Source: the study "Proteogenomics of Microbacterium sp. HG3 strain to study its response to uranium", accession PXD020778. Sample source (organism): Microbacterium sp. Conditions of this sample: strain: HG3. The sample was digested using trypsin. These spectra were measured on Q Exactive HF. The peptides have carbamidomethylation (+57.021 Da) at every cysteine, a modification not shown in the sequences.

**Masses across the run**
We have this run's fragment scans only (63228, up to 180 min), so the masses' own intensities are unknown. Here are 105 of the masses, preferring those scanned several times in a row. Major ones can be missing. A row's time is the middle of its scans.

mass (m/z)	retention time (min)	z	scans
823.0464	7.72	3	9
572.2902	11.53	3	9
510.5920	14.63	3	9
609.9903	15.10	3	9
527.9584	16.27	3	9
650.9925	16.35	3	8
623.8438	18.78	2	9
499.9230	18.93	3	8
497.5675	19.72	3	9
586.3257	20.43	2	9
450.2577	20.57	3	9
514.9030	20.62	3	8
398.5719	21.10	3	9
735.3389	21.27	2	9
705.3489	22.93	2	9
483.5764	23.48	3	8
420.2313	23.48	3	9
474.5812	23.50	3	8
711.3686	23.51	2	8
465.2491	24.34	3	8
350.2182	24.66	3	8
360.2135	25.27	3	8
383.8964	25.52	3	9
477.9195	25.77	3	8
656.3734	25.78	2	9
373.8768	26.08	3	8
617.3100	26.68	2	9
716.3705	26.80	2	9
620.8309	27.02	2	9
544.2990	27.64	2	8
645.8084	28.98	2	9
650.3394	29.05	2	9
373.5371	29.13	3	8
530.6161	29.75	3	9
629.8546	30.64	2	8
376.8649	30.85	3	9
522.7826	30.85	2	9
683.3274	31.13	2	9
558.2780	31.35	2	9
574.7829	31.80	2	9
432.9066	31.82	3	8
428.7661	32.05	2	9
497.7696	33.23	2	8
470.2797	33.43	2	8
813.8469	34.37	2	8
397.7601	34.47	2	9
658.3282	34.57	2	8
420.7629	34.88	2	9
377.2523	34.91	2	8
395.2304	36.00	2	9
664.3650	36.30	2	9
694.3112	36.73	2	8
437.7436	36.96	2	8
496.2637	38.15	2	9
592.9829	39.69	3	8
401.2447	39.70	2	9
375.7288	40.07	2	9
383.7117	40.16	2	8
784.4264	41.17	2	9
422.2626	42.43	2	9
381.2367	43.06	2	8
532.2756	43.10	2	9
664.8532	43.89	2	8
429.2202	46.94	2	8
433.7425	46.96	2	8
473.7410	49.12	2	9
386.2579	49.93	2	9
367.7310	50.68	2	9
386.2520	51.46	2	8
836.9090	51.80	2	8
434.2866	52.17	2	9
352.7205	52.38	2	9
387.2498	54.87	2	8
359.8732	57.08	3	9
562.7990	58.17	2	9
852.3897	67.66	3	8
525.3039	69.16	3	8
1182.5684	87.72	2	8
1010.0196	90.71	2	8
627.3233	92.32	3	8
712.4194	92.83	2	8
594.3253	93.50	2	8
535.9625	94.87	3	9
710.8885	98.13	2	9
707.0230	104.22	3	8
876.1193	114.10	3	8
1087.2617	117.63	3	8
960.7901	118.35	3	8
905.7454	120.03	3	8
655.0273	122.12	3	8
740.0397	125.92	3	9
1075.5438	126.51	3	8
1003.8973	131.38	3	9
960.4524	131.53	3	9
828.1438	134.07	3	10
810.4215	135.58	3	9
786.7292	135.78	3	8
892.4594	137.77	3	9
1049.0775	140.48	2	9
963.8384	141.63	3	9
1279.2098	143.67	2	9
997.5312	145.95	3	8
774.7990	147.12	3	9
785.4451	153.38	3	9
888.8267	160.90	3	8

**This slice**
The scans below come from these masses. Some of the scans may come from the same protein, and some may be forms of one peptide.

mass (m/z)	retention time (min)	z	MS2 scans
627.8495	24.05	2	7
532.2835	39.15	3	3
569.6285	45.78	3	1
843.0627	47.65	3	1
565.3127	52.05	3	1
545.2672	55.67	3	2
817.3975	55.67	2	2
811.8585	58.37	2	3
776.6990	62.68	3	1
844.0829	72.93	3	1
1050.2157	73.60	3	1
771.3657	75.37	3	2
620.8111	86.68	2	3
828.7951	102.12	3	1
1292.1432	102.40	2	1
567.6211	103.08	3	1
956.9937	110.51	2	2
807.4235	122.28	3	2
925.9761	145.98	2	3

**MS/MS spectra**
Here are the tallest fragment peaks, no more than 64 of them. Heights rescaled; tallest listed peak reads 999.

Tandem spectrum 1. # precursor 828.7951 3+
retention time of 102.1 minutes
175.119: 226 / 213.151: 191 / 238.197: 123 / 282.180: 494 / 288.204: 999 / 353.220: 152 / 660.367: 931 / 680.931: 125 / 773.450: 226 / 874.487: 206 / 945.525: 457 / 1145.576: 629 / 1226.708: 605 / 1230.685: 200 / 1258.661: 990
Assignment: LSVDSDRTATVLPALATLGISDLR (high)
Interpreted peaks:
175.12	y1
282.18	b3-18
288.20	y2
353.22	PALA internal
660.37	y6
773.45	y7
945.53	y9
1145.58	b11
1226.71	y12
1258.66	b12

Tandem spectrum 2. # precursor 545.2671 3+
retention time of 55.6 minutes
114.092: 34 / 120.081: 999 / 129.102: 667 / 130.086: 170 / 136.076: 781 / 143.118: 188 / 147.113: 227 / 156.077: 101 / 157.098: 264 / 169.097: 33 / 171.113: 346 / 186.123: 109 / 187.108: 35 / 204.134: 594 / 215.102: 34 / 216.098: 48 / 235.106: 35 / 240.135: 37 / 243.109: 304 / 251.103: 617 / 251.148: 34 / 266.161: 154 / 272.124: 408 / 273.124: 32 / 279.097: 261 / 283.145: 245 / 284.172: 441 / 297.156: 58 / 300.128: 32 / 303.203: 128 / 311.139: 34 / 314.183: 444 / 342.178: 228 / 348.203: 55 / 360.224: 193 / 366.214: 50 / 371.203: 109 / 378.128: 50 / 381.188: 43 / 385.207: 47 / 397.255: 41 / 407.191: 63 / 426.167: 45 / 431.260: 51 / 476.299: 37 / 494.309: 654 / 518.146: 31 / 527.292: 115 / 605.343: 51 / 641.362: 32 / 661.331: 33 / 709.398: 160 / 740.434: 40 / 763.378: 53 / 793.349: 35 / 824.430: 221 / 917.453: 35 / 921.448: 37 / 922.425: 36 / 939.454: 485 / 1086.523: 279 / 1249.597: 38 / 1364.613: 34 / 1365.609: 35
Assignment: LGVDYFDDSQPLHK (very high)
Interpreted peaks:
120.08	imm(F)
129.10	y1-18
130.09	y1-17
136.08	imm(Y)
143.12	a2
147.11	y1
157.10	GV internal
171.11	b2
187.11	VD-28 internal
215.10	VD internal
216.10	SQ internal
251.10	DY-28 internal
251.15	LH internal
266.16	y2-18
272.12	GVD internal
279.10	DY internal
283.15	YF-28 internal
284.17	y2
311.14	YF internal
348.20	PLH internal
378.13	FDD internal
385.21	b4
397.26	y3
426.17	DYF internal
476.30	y4-18
494.31	y4
605.34	y5-17
709.40	y6
824.43	y7
921.45	y8-18
922.43	y8-17
939.45	y8
1086.52	y9
1249.60	y10
1364.61	y11
1365.61	y11+i

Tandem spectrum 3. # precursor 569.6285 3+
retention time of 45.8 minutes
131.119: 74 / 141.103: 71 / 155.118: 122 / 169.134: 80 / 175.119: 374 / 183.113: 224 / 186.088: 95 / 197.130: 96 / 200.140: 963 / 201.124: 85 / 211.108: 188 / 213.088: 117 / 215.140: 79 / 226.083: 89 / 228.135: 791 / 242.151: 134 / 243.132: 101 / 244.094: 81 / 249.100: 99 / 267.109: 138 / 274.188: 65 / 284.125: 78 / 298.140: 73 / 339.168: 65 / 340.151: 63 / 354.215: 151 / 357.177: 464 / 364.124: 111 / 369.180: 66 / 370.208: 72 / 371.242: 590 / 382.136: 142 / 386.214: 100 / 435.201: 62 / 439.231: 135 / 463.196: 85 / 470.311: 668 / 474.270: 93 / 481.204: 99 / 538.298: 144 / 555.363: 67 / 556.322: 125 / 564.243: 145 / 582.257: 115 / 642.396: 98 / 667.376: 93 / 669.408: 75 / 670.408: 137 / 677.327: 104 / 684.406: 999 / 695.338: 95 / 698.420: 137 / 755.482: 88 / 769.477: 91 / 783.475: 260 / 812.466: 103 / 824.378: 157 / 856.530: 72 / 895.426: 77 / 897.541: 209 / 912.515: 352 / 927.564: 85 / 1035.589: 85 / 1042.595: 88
Assignment: EHDVTLEANEVVPVR (very high)
Interpreted peaks:
175.12	y1
249.10	b2-18
267.11	b2
274.19	y2
339.17	b6-18(2+)
354.22	y3-17
364.12	b3-18
371.24	y3
382.14	b3
463.20	b4-18
470.31	y4
481.20	b4
564.24	b5-18
582.26	b5
677.33	b6-18
695.34	b6
698.42	y6
812.47	y7
824.38	b7
895.43	b8
Another precursor seems to contribute: PDATLSPALVR (2+), giving b2 213.09, b3 284.13, y5 555.36, y6 642.40, y7 755.48, y8 856.53, y9 927.56, y10 1042.60

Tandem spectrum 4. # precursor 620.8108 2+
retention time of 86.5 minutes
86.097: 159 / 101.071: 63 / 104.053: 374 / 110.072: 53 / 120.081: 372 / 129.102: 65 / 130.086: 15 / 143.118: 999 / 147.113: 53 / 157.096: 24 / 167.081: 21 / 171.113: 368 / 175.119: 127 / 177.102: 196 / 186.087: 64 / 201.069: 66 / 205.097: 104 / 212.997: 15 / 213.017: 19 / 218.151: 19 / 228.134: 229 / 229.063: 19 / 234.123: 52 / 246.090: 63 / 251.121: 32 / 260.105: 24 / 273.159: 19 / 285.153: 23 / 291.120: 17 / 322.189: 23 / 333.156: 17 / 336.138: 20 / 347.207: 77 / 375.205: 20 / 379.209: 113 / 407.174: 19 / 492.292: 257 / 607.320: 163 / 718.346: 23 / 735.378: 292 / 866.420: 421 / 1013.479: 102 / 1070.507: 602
Assignment: AVGFMQDLGFR (very high)
Interpreted peaks:
86.10	imm(L/I)
101.07	imm(Q)
104.05	imm(M)
120.08	imm(F)
129.10	VG-28 internal
143.12	a2
157.10	VG internal
171.11	b2
175.12	y1
177.10	GF-28 internal
205.10	GF internal
228.13	b3
260.11	MQ internal
322.19	y2
336.14	GFM internal
347.21	a4
375.21	b4
379.21	y3
407.17	FMQ internal
492.29	y4
607.32	y5
718.35	y6-17
735.38	y6
866.42	y7
1013.48	y8
1070.51	y9

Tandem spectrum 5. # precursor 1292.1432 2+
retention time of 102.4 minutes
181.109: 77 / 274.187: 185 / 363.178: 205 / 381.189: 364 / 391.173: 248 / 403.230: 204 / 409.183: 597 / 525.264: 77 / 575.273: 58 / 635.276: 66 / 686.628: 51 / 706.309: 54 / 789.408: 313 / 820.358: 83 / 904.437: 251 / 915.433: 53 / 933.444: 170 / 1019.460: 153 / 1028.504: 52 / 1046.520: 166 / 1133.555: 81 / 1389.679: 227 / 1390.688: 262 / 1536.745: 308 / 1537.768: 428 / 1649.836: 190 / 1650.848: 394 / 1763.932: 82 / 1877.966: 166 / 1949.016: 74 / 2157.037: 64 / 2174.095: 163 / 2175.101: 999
Assignment: EAAHPEANIIFGTVIDDTLGDEVR with an M+1 precursor (very high)
Interpreted peaks:
274.19	y2
381.19	a4
391.17	b4-18
403.23	y3
409.18	b4
525.26	PEANI internal
575.27	y5
635.28	b6
706.31	b7
789.41	y7
820.36	b8
904.44	y8
915.43	b9-18
933.44	b9
1019.46	y9
1028.50	b10-18
1046.52	b10
1389.68	y13
1390.69	y13+i
1536.75	y14
1649.84	y15
1650.85	y15+i
2174.10	y20
2175.10	y20+i

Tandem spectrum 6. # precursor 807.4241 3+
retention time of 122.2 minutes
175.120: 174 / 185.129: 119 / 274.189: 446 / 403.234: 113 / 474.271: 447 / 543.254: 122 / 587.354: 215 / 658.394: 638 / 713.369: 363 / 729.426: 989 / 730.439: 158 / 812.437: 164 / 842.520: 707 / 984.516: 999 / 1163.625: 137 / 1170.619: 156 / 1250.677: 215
Assignment: RVLDNDVTAWSSSFLAALAEVR (very high)
Interpreted peaks:
175.12	y1
185.13	LA internal
274.19	y2
403.23	y3
474.27	y4
587.35	y5
658.39	y6
713.37	b6
729.43	y7
812.44	b7
842.52	y8
984.52	b9
1163.63	y11
1170.62	b10
1250.68	y12

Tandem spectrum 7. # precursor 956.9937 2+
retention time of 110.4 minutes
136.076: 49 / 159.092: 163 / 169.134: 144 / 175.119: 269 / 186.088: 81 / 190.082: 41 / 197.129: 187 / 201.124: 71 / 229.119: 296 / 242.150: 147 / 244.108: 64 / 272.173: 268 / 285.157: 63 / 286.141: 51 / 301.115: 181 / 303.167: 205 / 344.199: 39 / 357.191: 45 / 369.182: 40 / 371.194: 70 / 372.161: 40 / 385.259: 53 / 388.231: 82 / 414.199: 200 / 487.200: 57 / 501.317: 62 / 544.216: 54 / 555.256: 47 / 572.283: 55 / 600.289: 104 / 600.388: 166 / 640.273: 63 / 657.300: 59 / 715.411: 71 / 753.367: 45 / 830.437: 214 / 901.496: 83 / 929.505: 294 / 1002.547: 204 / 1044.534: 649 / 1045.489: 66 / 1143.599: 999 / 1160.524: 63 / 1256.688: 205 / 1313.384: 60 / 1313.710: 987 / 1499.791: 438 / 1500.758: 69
Assignment: LDGQWGIVDVDDVIAAAR (very high)
Interpreted peaks:
159.09	imm(W)
175.12	y1
186.09	GQ internal
201.12	a2
229.12	b2
244.11	WG internal
286.14	b3
301.12	DGQ internal
357.19	WGI internal
388.23	y4
414.20	b4
501.32	y5
600.39	y6
640.27	b6-17
657.30	b6
715.41	y7
830.44	y8
929.51	y9
1044.53	y10
1143.60	y11
1256.69	y12
1313.71	y13
1499.79	y14

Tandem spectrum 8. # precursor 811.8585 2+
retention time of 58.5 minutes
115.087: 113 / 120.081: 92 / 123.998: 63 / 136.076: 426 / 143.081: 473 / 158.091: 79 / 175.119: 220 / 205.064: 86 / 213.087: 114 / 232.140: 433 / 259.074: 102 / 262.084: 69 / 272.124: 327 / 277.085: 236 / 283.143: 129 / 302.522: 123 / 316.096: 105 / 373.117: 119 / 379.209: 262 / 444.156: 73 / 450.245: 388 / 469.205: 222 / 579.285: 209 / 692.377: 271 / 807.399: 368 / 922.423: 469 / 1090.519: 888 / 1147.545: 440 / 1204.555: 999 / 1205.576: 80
Assignment: AAEM[+15.9949]GGPADDLEAFGR (very high)
Interpreted peaks:
115.09	a2
120.08	imm(F)
143.08	b2
158.09	y1-17
175.12	y1
205.06	M[+15.9949]G internal
232.14	y2
259.07	EM[+15.9949]-18 internal
262.08	M[+15.9949]GG internal
272.12	b3
277.09	EM[+15.9949] internal
379.21	y3
450.25	y4
469.21	b6-64
579.29	y5
692.38	y6
807.40	y7
922.42	y8
1090.52	y10
1147.55	y11
1204.56	y12

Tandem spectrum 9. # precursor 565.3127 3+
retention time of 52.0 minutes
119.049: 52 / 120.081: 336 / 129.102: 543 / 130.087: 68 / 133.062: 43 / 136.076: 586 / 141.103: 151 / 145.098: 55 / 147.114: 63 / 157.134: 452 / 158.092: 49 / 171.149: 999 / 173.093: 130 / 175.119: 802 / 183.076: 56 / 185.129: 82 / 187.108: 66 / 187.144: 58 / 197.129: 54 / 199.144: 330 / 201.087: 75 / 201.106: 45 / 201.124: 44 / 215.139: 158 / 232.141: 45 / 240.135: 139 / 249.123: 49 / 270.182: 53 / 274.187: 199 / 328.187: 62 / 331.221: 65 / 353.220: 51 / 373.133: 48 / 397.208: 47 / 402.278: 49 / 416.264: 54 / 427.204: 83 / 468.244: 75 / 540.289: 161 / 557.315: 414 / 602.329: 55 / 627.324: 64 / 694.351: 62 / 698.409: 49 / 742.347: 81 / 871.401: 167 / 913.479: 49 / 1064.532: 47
Assignment: VVEALTAAGLPDPERR (high)
Interpreted peaks:
158.09	y1-17
171.15	a2
175.12	y1
199.14	b2
328.19	b3
331.22	y2
540.29	y4-17
557.32	y4

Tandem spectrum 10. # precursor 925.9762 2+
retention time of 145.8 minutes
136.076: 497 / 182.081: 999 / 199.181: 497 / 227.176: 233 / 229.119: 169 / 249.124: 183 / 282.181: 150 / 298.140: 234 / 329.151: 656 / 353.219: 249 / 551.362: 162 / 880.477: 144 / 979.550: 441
Assignment: LLDGEPLAAVVDTVEFY (high)
Interpreted peaks:
136.08	imm(Y)
182.08	y1
199.18	a2
227.18	b2
229.12	LD internal
282.18	PLA internal
329.15	y2
353.22	PLAA internal
880.48	b9
979.55	b10

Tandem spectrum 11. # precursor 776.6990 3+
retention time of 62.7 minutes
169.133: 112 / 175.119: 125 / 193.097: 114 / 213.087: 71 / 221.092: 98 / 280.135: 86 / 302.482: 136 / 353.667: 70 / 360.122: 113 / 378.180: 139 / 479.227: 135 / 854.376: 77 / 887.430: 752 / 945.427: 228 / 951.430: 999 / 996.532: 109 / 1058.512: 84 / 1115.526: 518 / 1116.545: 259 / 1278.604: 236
Assignment: LGHTFACTGLGYVPDM[+15.9949]ITCAK (high)
Interpreted peaks:
193.10	GY-28 internal
213.09	PD internal
221.09	GY internal
360.12	PDM[+15.9949] internal
378.18	y3
479.23	y4
854.38	y7
887.43	y8-64
945.43	b9
951.43	y8
1058.51	b10
1115.53	b11
1278.60	b12

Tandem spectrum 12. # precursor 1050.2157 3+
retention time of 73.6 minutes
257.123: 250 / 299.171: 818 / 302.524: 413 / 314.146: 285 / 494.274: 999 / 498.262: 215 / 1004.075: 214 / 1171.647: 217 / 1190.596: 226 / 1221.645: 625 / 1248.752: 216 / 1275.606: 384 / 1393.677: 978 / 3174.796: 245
Assignment: IGQQASPVAHTVRPVVDGDAVPTMLDATFR (low)
Interpreted peaks:
257.12	QQ internal
299.17	b3
314.15	GQQ internal
494.27	y4
498.26	b5
1221.65	y11
1393.68	y13

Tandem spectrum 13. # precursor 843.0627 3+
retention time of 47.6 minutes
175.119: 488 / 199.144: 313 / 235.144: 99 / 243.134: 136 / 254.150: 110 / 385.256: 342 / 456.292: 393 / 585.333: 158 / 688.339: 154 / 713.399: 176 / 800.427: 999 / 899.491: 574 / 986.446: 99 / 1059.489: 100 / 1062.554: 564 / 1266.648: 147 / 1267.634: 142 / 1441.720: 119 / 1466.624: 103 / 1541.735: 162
Assignment: THRDDM[+15.9949]TLTSSGFYVSQEAPIR (high)
Interpreted peaks:
175.12	y1
385.26	y3
456.29	y4
585.33	y5
713.40	y6
800.43	y7
899.49	y8
986.45	b8
1062.55	y9
1266.65	y11

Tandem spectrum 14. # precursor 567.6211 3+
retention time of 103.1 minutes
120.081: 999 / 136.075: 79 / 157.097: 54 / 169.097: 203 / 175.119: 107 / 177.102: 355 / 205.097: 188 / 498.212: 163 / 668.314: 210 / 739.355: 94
Assignment: GFLSPALFEAGLYCR (high)
Interpreted peaks:
120.08	imm(F)
136.08	imm(Y)
169.10	PA internal
175.12	y1
177.10	a2
205.10	b2
498.21	y3
668.31	y5
739.36	y6

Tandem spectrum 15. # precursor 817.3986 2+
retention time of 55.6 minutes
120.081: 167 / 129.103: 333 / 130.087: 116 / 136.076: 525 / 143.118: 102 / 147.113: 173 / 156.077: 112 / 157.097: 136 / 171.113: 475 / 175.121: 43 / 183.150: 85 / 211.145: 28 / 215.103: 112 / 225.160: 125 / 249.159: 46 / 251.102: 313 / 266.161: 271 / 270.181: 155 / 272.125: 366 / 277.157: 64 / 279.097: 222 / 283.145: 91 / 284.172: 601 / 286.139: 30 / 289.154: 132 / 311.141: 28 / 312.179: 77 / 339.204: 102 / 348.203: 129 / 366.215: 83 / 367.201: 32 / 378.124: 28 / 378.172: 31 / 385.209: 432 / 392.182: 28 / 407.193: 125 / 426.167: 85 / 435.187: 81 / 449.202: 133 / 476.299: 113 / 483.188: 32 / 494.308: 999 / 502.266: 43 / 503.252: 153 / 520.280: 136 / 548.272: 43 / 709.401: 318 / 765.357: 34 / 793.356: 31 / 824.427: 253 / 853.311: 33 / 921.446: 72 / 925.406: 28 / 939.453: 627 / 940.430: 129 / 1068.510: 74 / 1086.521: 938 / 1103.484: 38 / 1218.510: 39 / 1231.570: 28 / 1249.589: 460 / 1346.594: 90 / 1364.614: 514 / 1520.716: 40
The same neutral mass as scan 2, at another charge and at about the same time. Recurring here: scan 2's y2, y4, y6, y7, y8, y9, y10 and y11.
Assignment: LGVDYFDDSQPLHK (very high)
Interpreted peaks:
120.08	imm(F)
129.10	y1-18
130.09	y1-17
136.08	imm(Y)
143.12	a2
147.11	y1
157.10	GV internal
171.11	b2
183.15	PL-28 internal
211.15	PL internal
215.10	VD internal
251.10	DY-28 internal
266.16	y2-18
270.18	b3
272.13	GVD internal
279.10	DY internal
283.15	YF-28 internal
284.17	y2
311.14	YF internal
339.20	QPL internal
348.20	PLH internal
367.20	b4-18
385.21	b4
426.17	DYF internal
435.19	GVDY internal
476.30	y4-18
494.31	y4
520.28	a5
548.27	b5
709.40	y6
824.43	y7
921.45	y8-18
939.45	y8
1068.51	y9-18
1086.52	y9
1231.57	y10-18
1249.59	y10
1346.59	y11-18
1364.61	y11
1520.72	y13

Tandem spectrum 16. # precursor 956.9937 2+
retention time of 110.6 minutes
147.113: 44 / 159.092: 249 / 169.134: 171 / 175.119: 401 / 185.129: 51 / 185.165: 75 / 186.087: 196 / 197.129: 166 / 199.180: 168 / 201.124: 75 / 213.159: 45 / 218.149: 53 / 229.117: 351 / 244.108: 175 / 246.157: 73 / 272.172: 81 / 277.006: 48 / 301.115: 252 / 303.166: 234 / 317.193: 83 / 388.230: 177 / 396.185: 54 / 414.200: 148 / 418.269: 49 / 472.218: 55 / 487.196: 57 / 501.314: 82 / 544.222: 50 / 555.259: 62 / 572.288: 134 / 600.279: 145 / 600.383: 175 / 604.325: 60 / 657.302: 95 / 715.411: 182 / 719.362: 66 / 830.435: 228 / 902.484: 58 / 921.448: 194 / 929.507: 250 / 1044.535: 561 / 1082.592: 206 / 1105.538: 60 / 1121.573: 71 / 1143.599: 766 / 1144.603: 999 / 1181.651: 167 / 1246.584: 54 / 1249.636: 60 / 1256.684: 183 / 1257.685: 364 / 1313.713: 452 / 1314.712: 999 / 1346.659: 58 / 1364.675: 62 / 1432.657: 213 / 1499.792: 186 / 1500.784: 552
Same precursor as scan 7 and at about the same time. The peaks in common include that scan's y7, y8, y9, y10, y11, y12, y13 and y14.
Assignment: LDGQWGIVDVDDVIAAAR (very high)
Interpreted peaks:
159.09	imm(W)
175.12	y1
185.13	IA internal
185.17	IV-28 internal
186.09	GQ internal
201.12	a2
213.16	IV internal
229.12	b2
244.11	WG internal
246.16	y2
301.12	DGQ internal
317.19	y3
388.23	y4
396.19	b4-18
414.20	b4
487.20	DGQW internal
501.31	y5
600.28	b5
600.38	y6
657.30	b6
715.41	y7
830.44	y8
929.51	y9
1044.54	y10
1143.60	y11
1144.60	y11+i
1256.68	y12
1313.71	y13
1499.79	y14

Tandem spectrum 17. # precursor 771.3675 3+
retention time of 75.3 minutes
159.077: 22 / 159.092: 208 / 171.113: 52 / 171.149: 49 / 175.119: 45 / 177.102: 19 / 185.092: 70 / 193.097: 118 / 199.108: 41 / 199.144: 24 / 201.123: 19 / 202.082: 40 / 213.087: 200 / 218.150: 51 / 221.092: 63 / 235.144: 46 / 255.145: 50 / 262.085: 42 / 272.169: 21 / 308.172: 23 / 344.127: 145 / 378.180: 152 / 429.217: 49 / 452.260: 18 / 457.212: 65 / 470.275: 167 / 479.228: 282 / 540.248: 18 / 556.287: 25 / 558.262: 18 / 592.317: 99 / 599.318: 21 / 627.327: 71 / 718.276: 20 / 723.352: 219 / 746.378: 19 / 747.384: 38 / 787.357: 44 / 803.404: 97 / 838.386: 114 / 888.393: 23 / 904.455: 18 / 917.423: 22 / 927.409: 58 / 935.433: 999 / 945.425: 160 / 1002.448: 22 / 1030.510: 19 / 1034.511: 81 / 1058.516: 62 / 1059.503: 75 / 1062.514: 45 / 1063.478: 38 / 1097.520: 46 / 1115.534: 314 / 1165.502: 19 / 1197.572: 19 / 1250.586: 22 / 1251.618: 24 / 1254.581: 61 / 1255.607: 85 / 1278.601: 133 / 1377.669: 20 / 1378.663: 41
Compared with scan 11, the neutral mass is about 15.99 Da lighter. The peaks in common include scan 11's b9, b10, b11, b12, y3 and y4. Shifted by that mass: scan 11's y7 to 838.39, y8 to 935.43.
Assignment: LGHTFACTGLGYVPDMITCAK (very high)
Interpreted peaks:
159.08	TG internal
171.11	b2
185.09	PD-28 internal
193.10	GY-28 internal
201.12	y2-17
213.09	PD internal
218.15	y2
221.09	GY internal
262.09	CT internal
308.17	b3
344.13	PDM internal
378.18	y3
457.21	PDMI internal
479.23	y4
556.29	b5
558.26	b11(2+)
592.32	y5
627.33	b6
723.35	y6
787.36	b7
838.39	y7
888.39	b8
917.42	b17(2+)
927.41	b9-18
935.43	y8
945.43	b9
1030.51	a10
1034.51	y9
1058.52	b10
1097.52	b11-18
1115.53	b11
1197.57	y10
1254.58	y11
1278.60	b12
1377.67	b13

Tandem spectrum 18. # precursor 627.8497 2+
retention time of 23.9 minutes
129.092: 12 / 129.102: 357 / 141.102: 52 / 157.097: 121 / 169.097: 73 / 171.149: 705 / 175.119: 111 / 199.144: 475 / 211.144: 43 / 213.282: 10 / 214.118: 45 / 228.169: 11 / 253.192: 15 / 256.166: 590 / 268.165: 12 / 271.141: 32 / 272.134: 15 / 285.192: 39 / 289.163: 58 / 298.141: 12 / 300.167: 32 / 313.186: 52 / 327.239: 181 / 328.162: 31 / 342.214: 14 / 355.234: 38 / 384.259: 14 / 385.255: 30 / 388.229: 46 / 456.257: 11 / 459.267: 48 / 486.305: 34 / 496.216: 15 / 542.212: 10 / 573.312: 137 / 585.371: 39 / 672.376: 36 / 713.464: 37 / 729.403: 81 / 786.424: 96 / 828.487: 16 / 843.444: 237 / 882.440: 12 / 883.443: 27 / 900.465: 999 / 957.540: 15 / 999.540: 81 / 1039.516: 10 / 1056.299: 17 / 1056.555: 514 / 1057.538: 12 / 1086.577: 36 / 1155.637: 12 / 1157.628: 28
Assignment: VVGVGGGGVNAVNR (very high)
Interpreted peaks:
129.10	VG-28 internal
157.10	VG internal
171.15	a2
175.12	y1
199.14	b2
214.12	VN internal
228.17	a3
256.17	b3
271.14	GVN internal
272.13	y2-17
289.16	y2
313.19	VGVG internal
327.24	a4
328.16	GGVN internal
355.23	b4
388.23	y3
459.27	y4
573.31	y5
672.38	y6
729.40	y7
786.42	y8
843.44	y9
883.44	y10-17
900.47	y10
999.54	y11
1039.52	y12-17
1056.56	y12
1155.64	y13

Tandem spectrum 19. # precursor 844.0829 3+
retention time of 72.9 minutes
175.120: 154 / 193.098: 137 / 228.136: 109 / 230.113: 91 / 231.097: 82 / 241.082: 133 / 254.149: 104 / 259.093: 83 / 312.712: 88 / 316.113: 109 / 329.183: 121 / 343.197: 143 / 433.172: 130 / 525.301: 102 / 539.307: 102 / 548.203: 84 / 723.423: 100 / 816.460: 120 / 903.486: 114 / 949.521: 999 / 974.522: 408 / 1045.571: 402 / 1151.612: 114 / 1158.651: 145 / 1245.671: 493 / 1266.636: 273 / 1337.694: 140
Assignment: EEGYSVSTLNLADTTPEAIGHAVR (high)
Interpreted peaks:
175.12	y1
228.14	LN internal
231.10	a2
241.08	b2-18
259.09	b2
316.11	b3
329.18	TLN internal
539.31	y5
548.20	b5-18
723.42	y7
949.52	y9
974.52	y19-17(2+)
1151.61	y11
1266.64	y12
1337.69	y13

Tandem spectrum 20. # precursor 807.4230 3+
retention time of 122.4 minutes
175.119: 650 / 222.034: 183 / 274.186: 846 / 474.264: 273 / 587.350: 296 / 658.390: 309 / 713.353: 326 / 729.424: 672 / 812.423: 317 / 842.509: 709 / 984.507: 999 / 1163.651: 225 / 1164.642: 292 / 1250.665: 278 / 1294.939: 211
Same precursor as scan 6 and at about the same time. Recurring here: scan 6's y1, y2, y4, y5, y6, y7, y8 and y12.
Assignment: RVLDNDVTAWSSSFLAALAEVR (very high)
Interpreted peaks:
175.12	y1
274.19	y2
474.26	y4
587.35	y5
658.39	y6
713.35	b6
729.42	y7
812.42	b7
842.51	y8
984.51	b9
1250.67	y12

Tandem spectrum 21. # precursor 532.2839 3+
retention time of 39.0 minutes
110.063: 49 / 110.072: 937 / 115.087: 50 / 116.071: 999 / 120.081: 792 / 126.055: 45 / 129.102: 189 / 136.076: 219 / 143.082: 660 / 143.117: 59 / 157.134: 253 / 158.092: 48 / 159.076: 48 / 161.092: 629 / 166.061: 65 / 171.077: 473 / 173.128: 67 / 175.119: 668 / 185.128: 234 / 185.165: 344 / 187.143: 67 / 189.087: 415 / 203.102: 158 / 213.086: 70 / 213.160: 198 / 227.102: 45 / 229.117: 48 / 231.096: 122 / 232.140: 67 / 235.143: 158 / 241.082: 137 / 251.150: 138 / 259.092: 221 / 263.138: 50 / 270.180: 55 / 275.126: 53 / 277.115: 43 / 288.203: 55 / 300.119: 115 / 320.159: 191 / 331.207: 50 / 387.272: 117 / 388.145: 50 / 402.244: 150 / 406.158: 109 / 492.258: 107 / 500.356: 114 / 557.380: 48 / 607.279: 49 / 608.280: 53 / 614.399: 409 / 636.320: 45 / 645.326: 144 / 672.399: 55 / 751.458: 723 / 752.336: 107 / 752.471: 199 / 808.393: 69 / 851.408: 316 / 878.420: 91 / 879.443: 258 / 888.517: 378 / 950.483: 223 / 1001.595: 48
Assignment: STEEFIHHNLVLR (very high)
Interpreted peaks:
110.07	imm(H)
120.08	imm(F)
158.09	y1-17
161.09	a2
171.08	b2-18
175.12	y1
185.17	LV-28 internal
189.09	b2
203.10	TE-28 internal
213.09	TE-18 internal
213.16	LV internal
231.10	TE internal
241.08	EE-18 internal
251.15	IH internal
259.09	EE internal
275.13	HH internal
288.20	y2
300.12	b3-18
387.27	y3
406.16	EEF internal
500.36	y4
614.40	y5
751.46	y6
888.52	y7
1001.60	y8

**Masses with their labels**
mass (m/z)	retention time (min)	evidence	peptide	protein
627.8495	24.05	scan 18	VVGVGGGGVNAVNR	ftsZ
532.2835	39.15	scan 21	STEEFIHHNLVLR	hpaD
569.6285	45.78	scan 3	EHDVTLEANEVVPVR	-
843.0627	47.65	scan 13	THRDDM[+15.9949]TLTSSGFYVSQEAPIR	hpaD
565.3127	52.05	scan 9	VVEALTAAGLPDPERR	-
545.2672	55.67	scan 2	LGVDYFDDSQPLHK	-
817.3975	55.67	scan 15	LGVDYFDDSQPLHK	-
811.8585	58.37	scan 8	AAEM[+15.9949]GGPADDLEAFGR	Aspartate aminotransferase family protein (A0ACD4B3P0)
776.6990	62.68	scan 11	LGHTFACTGLGYVPDM[+15.9949]ITCAK	Aspartate aminotransferase family protein (A0ACD4B3P0)
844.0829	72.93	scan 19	EEGYSVSTLNLADTTPEAIGHAVR	-
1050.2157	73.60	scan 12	IGQQASPVAHTVRPVVDGDAVPTMLDATFR (uncertain)	-
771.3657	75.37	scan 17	LGHTFACTGLGYVPDMITCAK	Aspartate aminotransferase family protein (A0ACD4B3P0)
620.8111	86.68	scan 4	AVGFMQDLGFR	hpaD
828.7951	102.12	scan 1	LSVDSDRTATVLPALATLGISDLR	-
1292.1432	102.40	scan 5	EAAHPEANIIFGTVIDDTLGDEVR with an M+1 precursor	ftsZ
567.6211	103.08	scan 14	GFLSPALFEAGLYCR	Aspartate aminotransferase family protein (A0ACD4B3P0)
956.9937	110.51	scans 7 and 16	LDGQWGIVDVDDVIAAAR	-
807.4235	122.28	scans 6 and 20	RVLDNDVTAWSSSFLAALAEVR	-
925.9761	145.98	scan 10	LLDGEPLAAVVDTVEFY	-

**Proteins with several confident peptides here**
- Scans 4, 13 and 21: 3 peptides of 3,4-dihydroxyphenylacetate 2,3-dioxygenase (hpaD, A0ACD4B909, Microbacterium maritypicum). These scans cover residues 2-23, 78-90 and 189-199 of its 387 residues.
- Scans 5 and 18: 2 peptides of Cell division protein FtsZ (ftsZ, A0ACD4BA80, Microbacterium maritypicum). These scans cover residues 13-26 and 281-304 of its 380 residues.
- Scans 8, 11, 14 and 17: 3 peptides of Aspartate aminotransferase family protein (NMQ05_13265, A0ACD4B3P0, Microbacterium maritypicum). These scans cover residues 193-208, 274-294 and 410-424 of its 464 residues.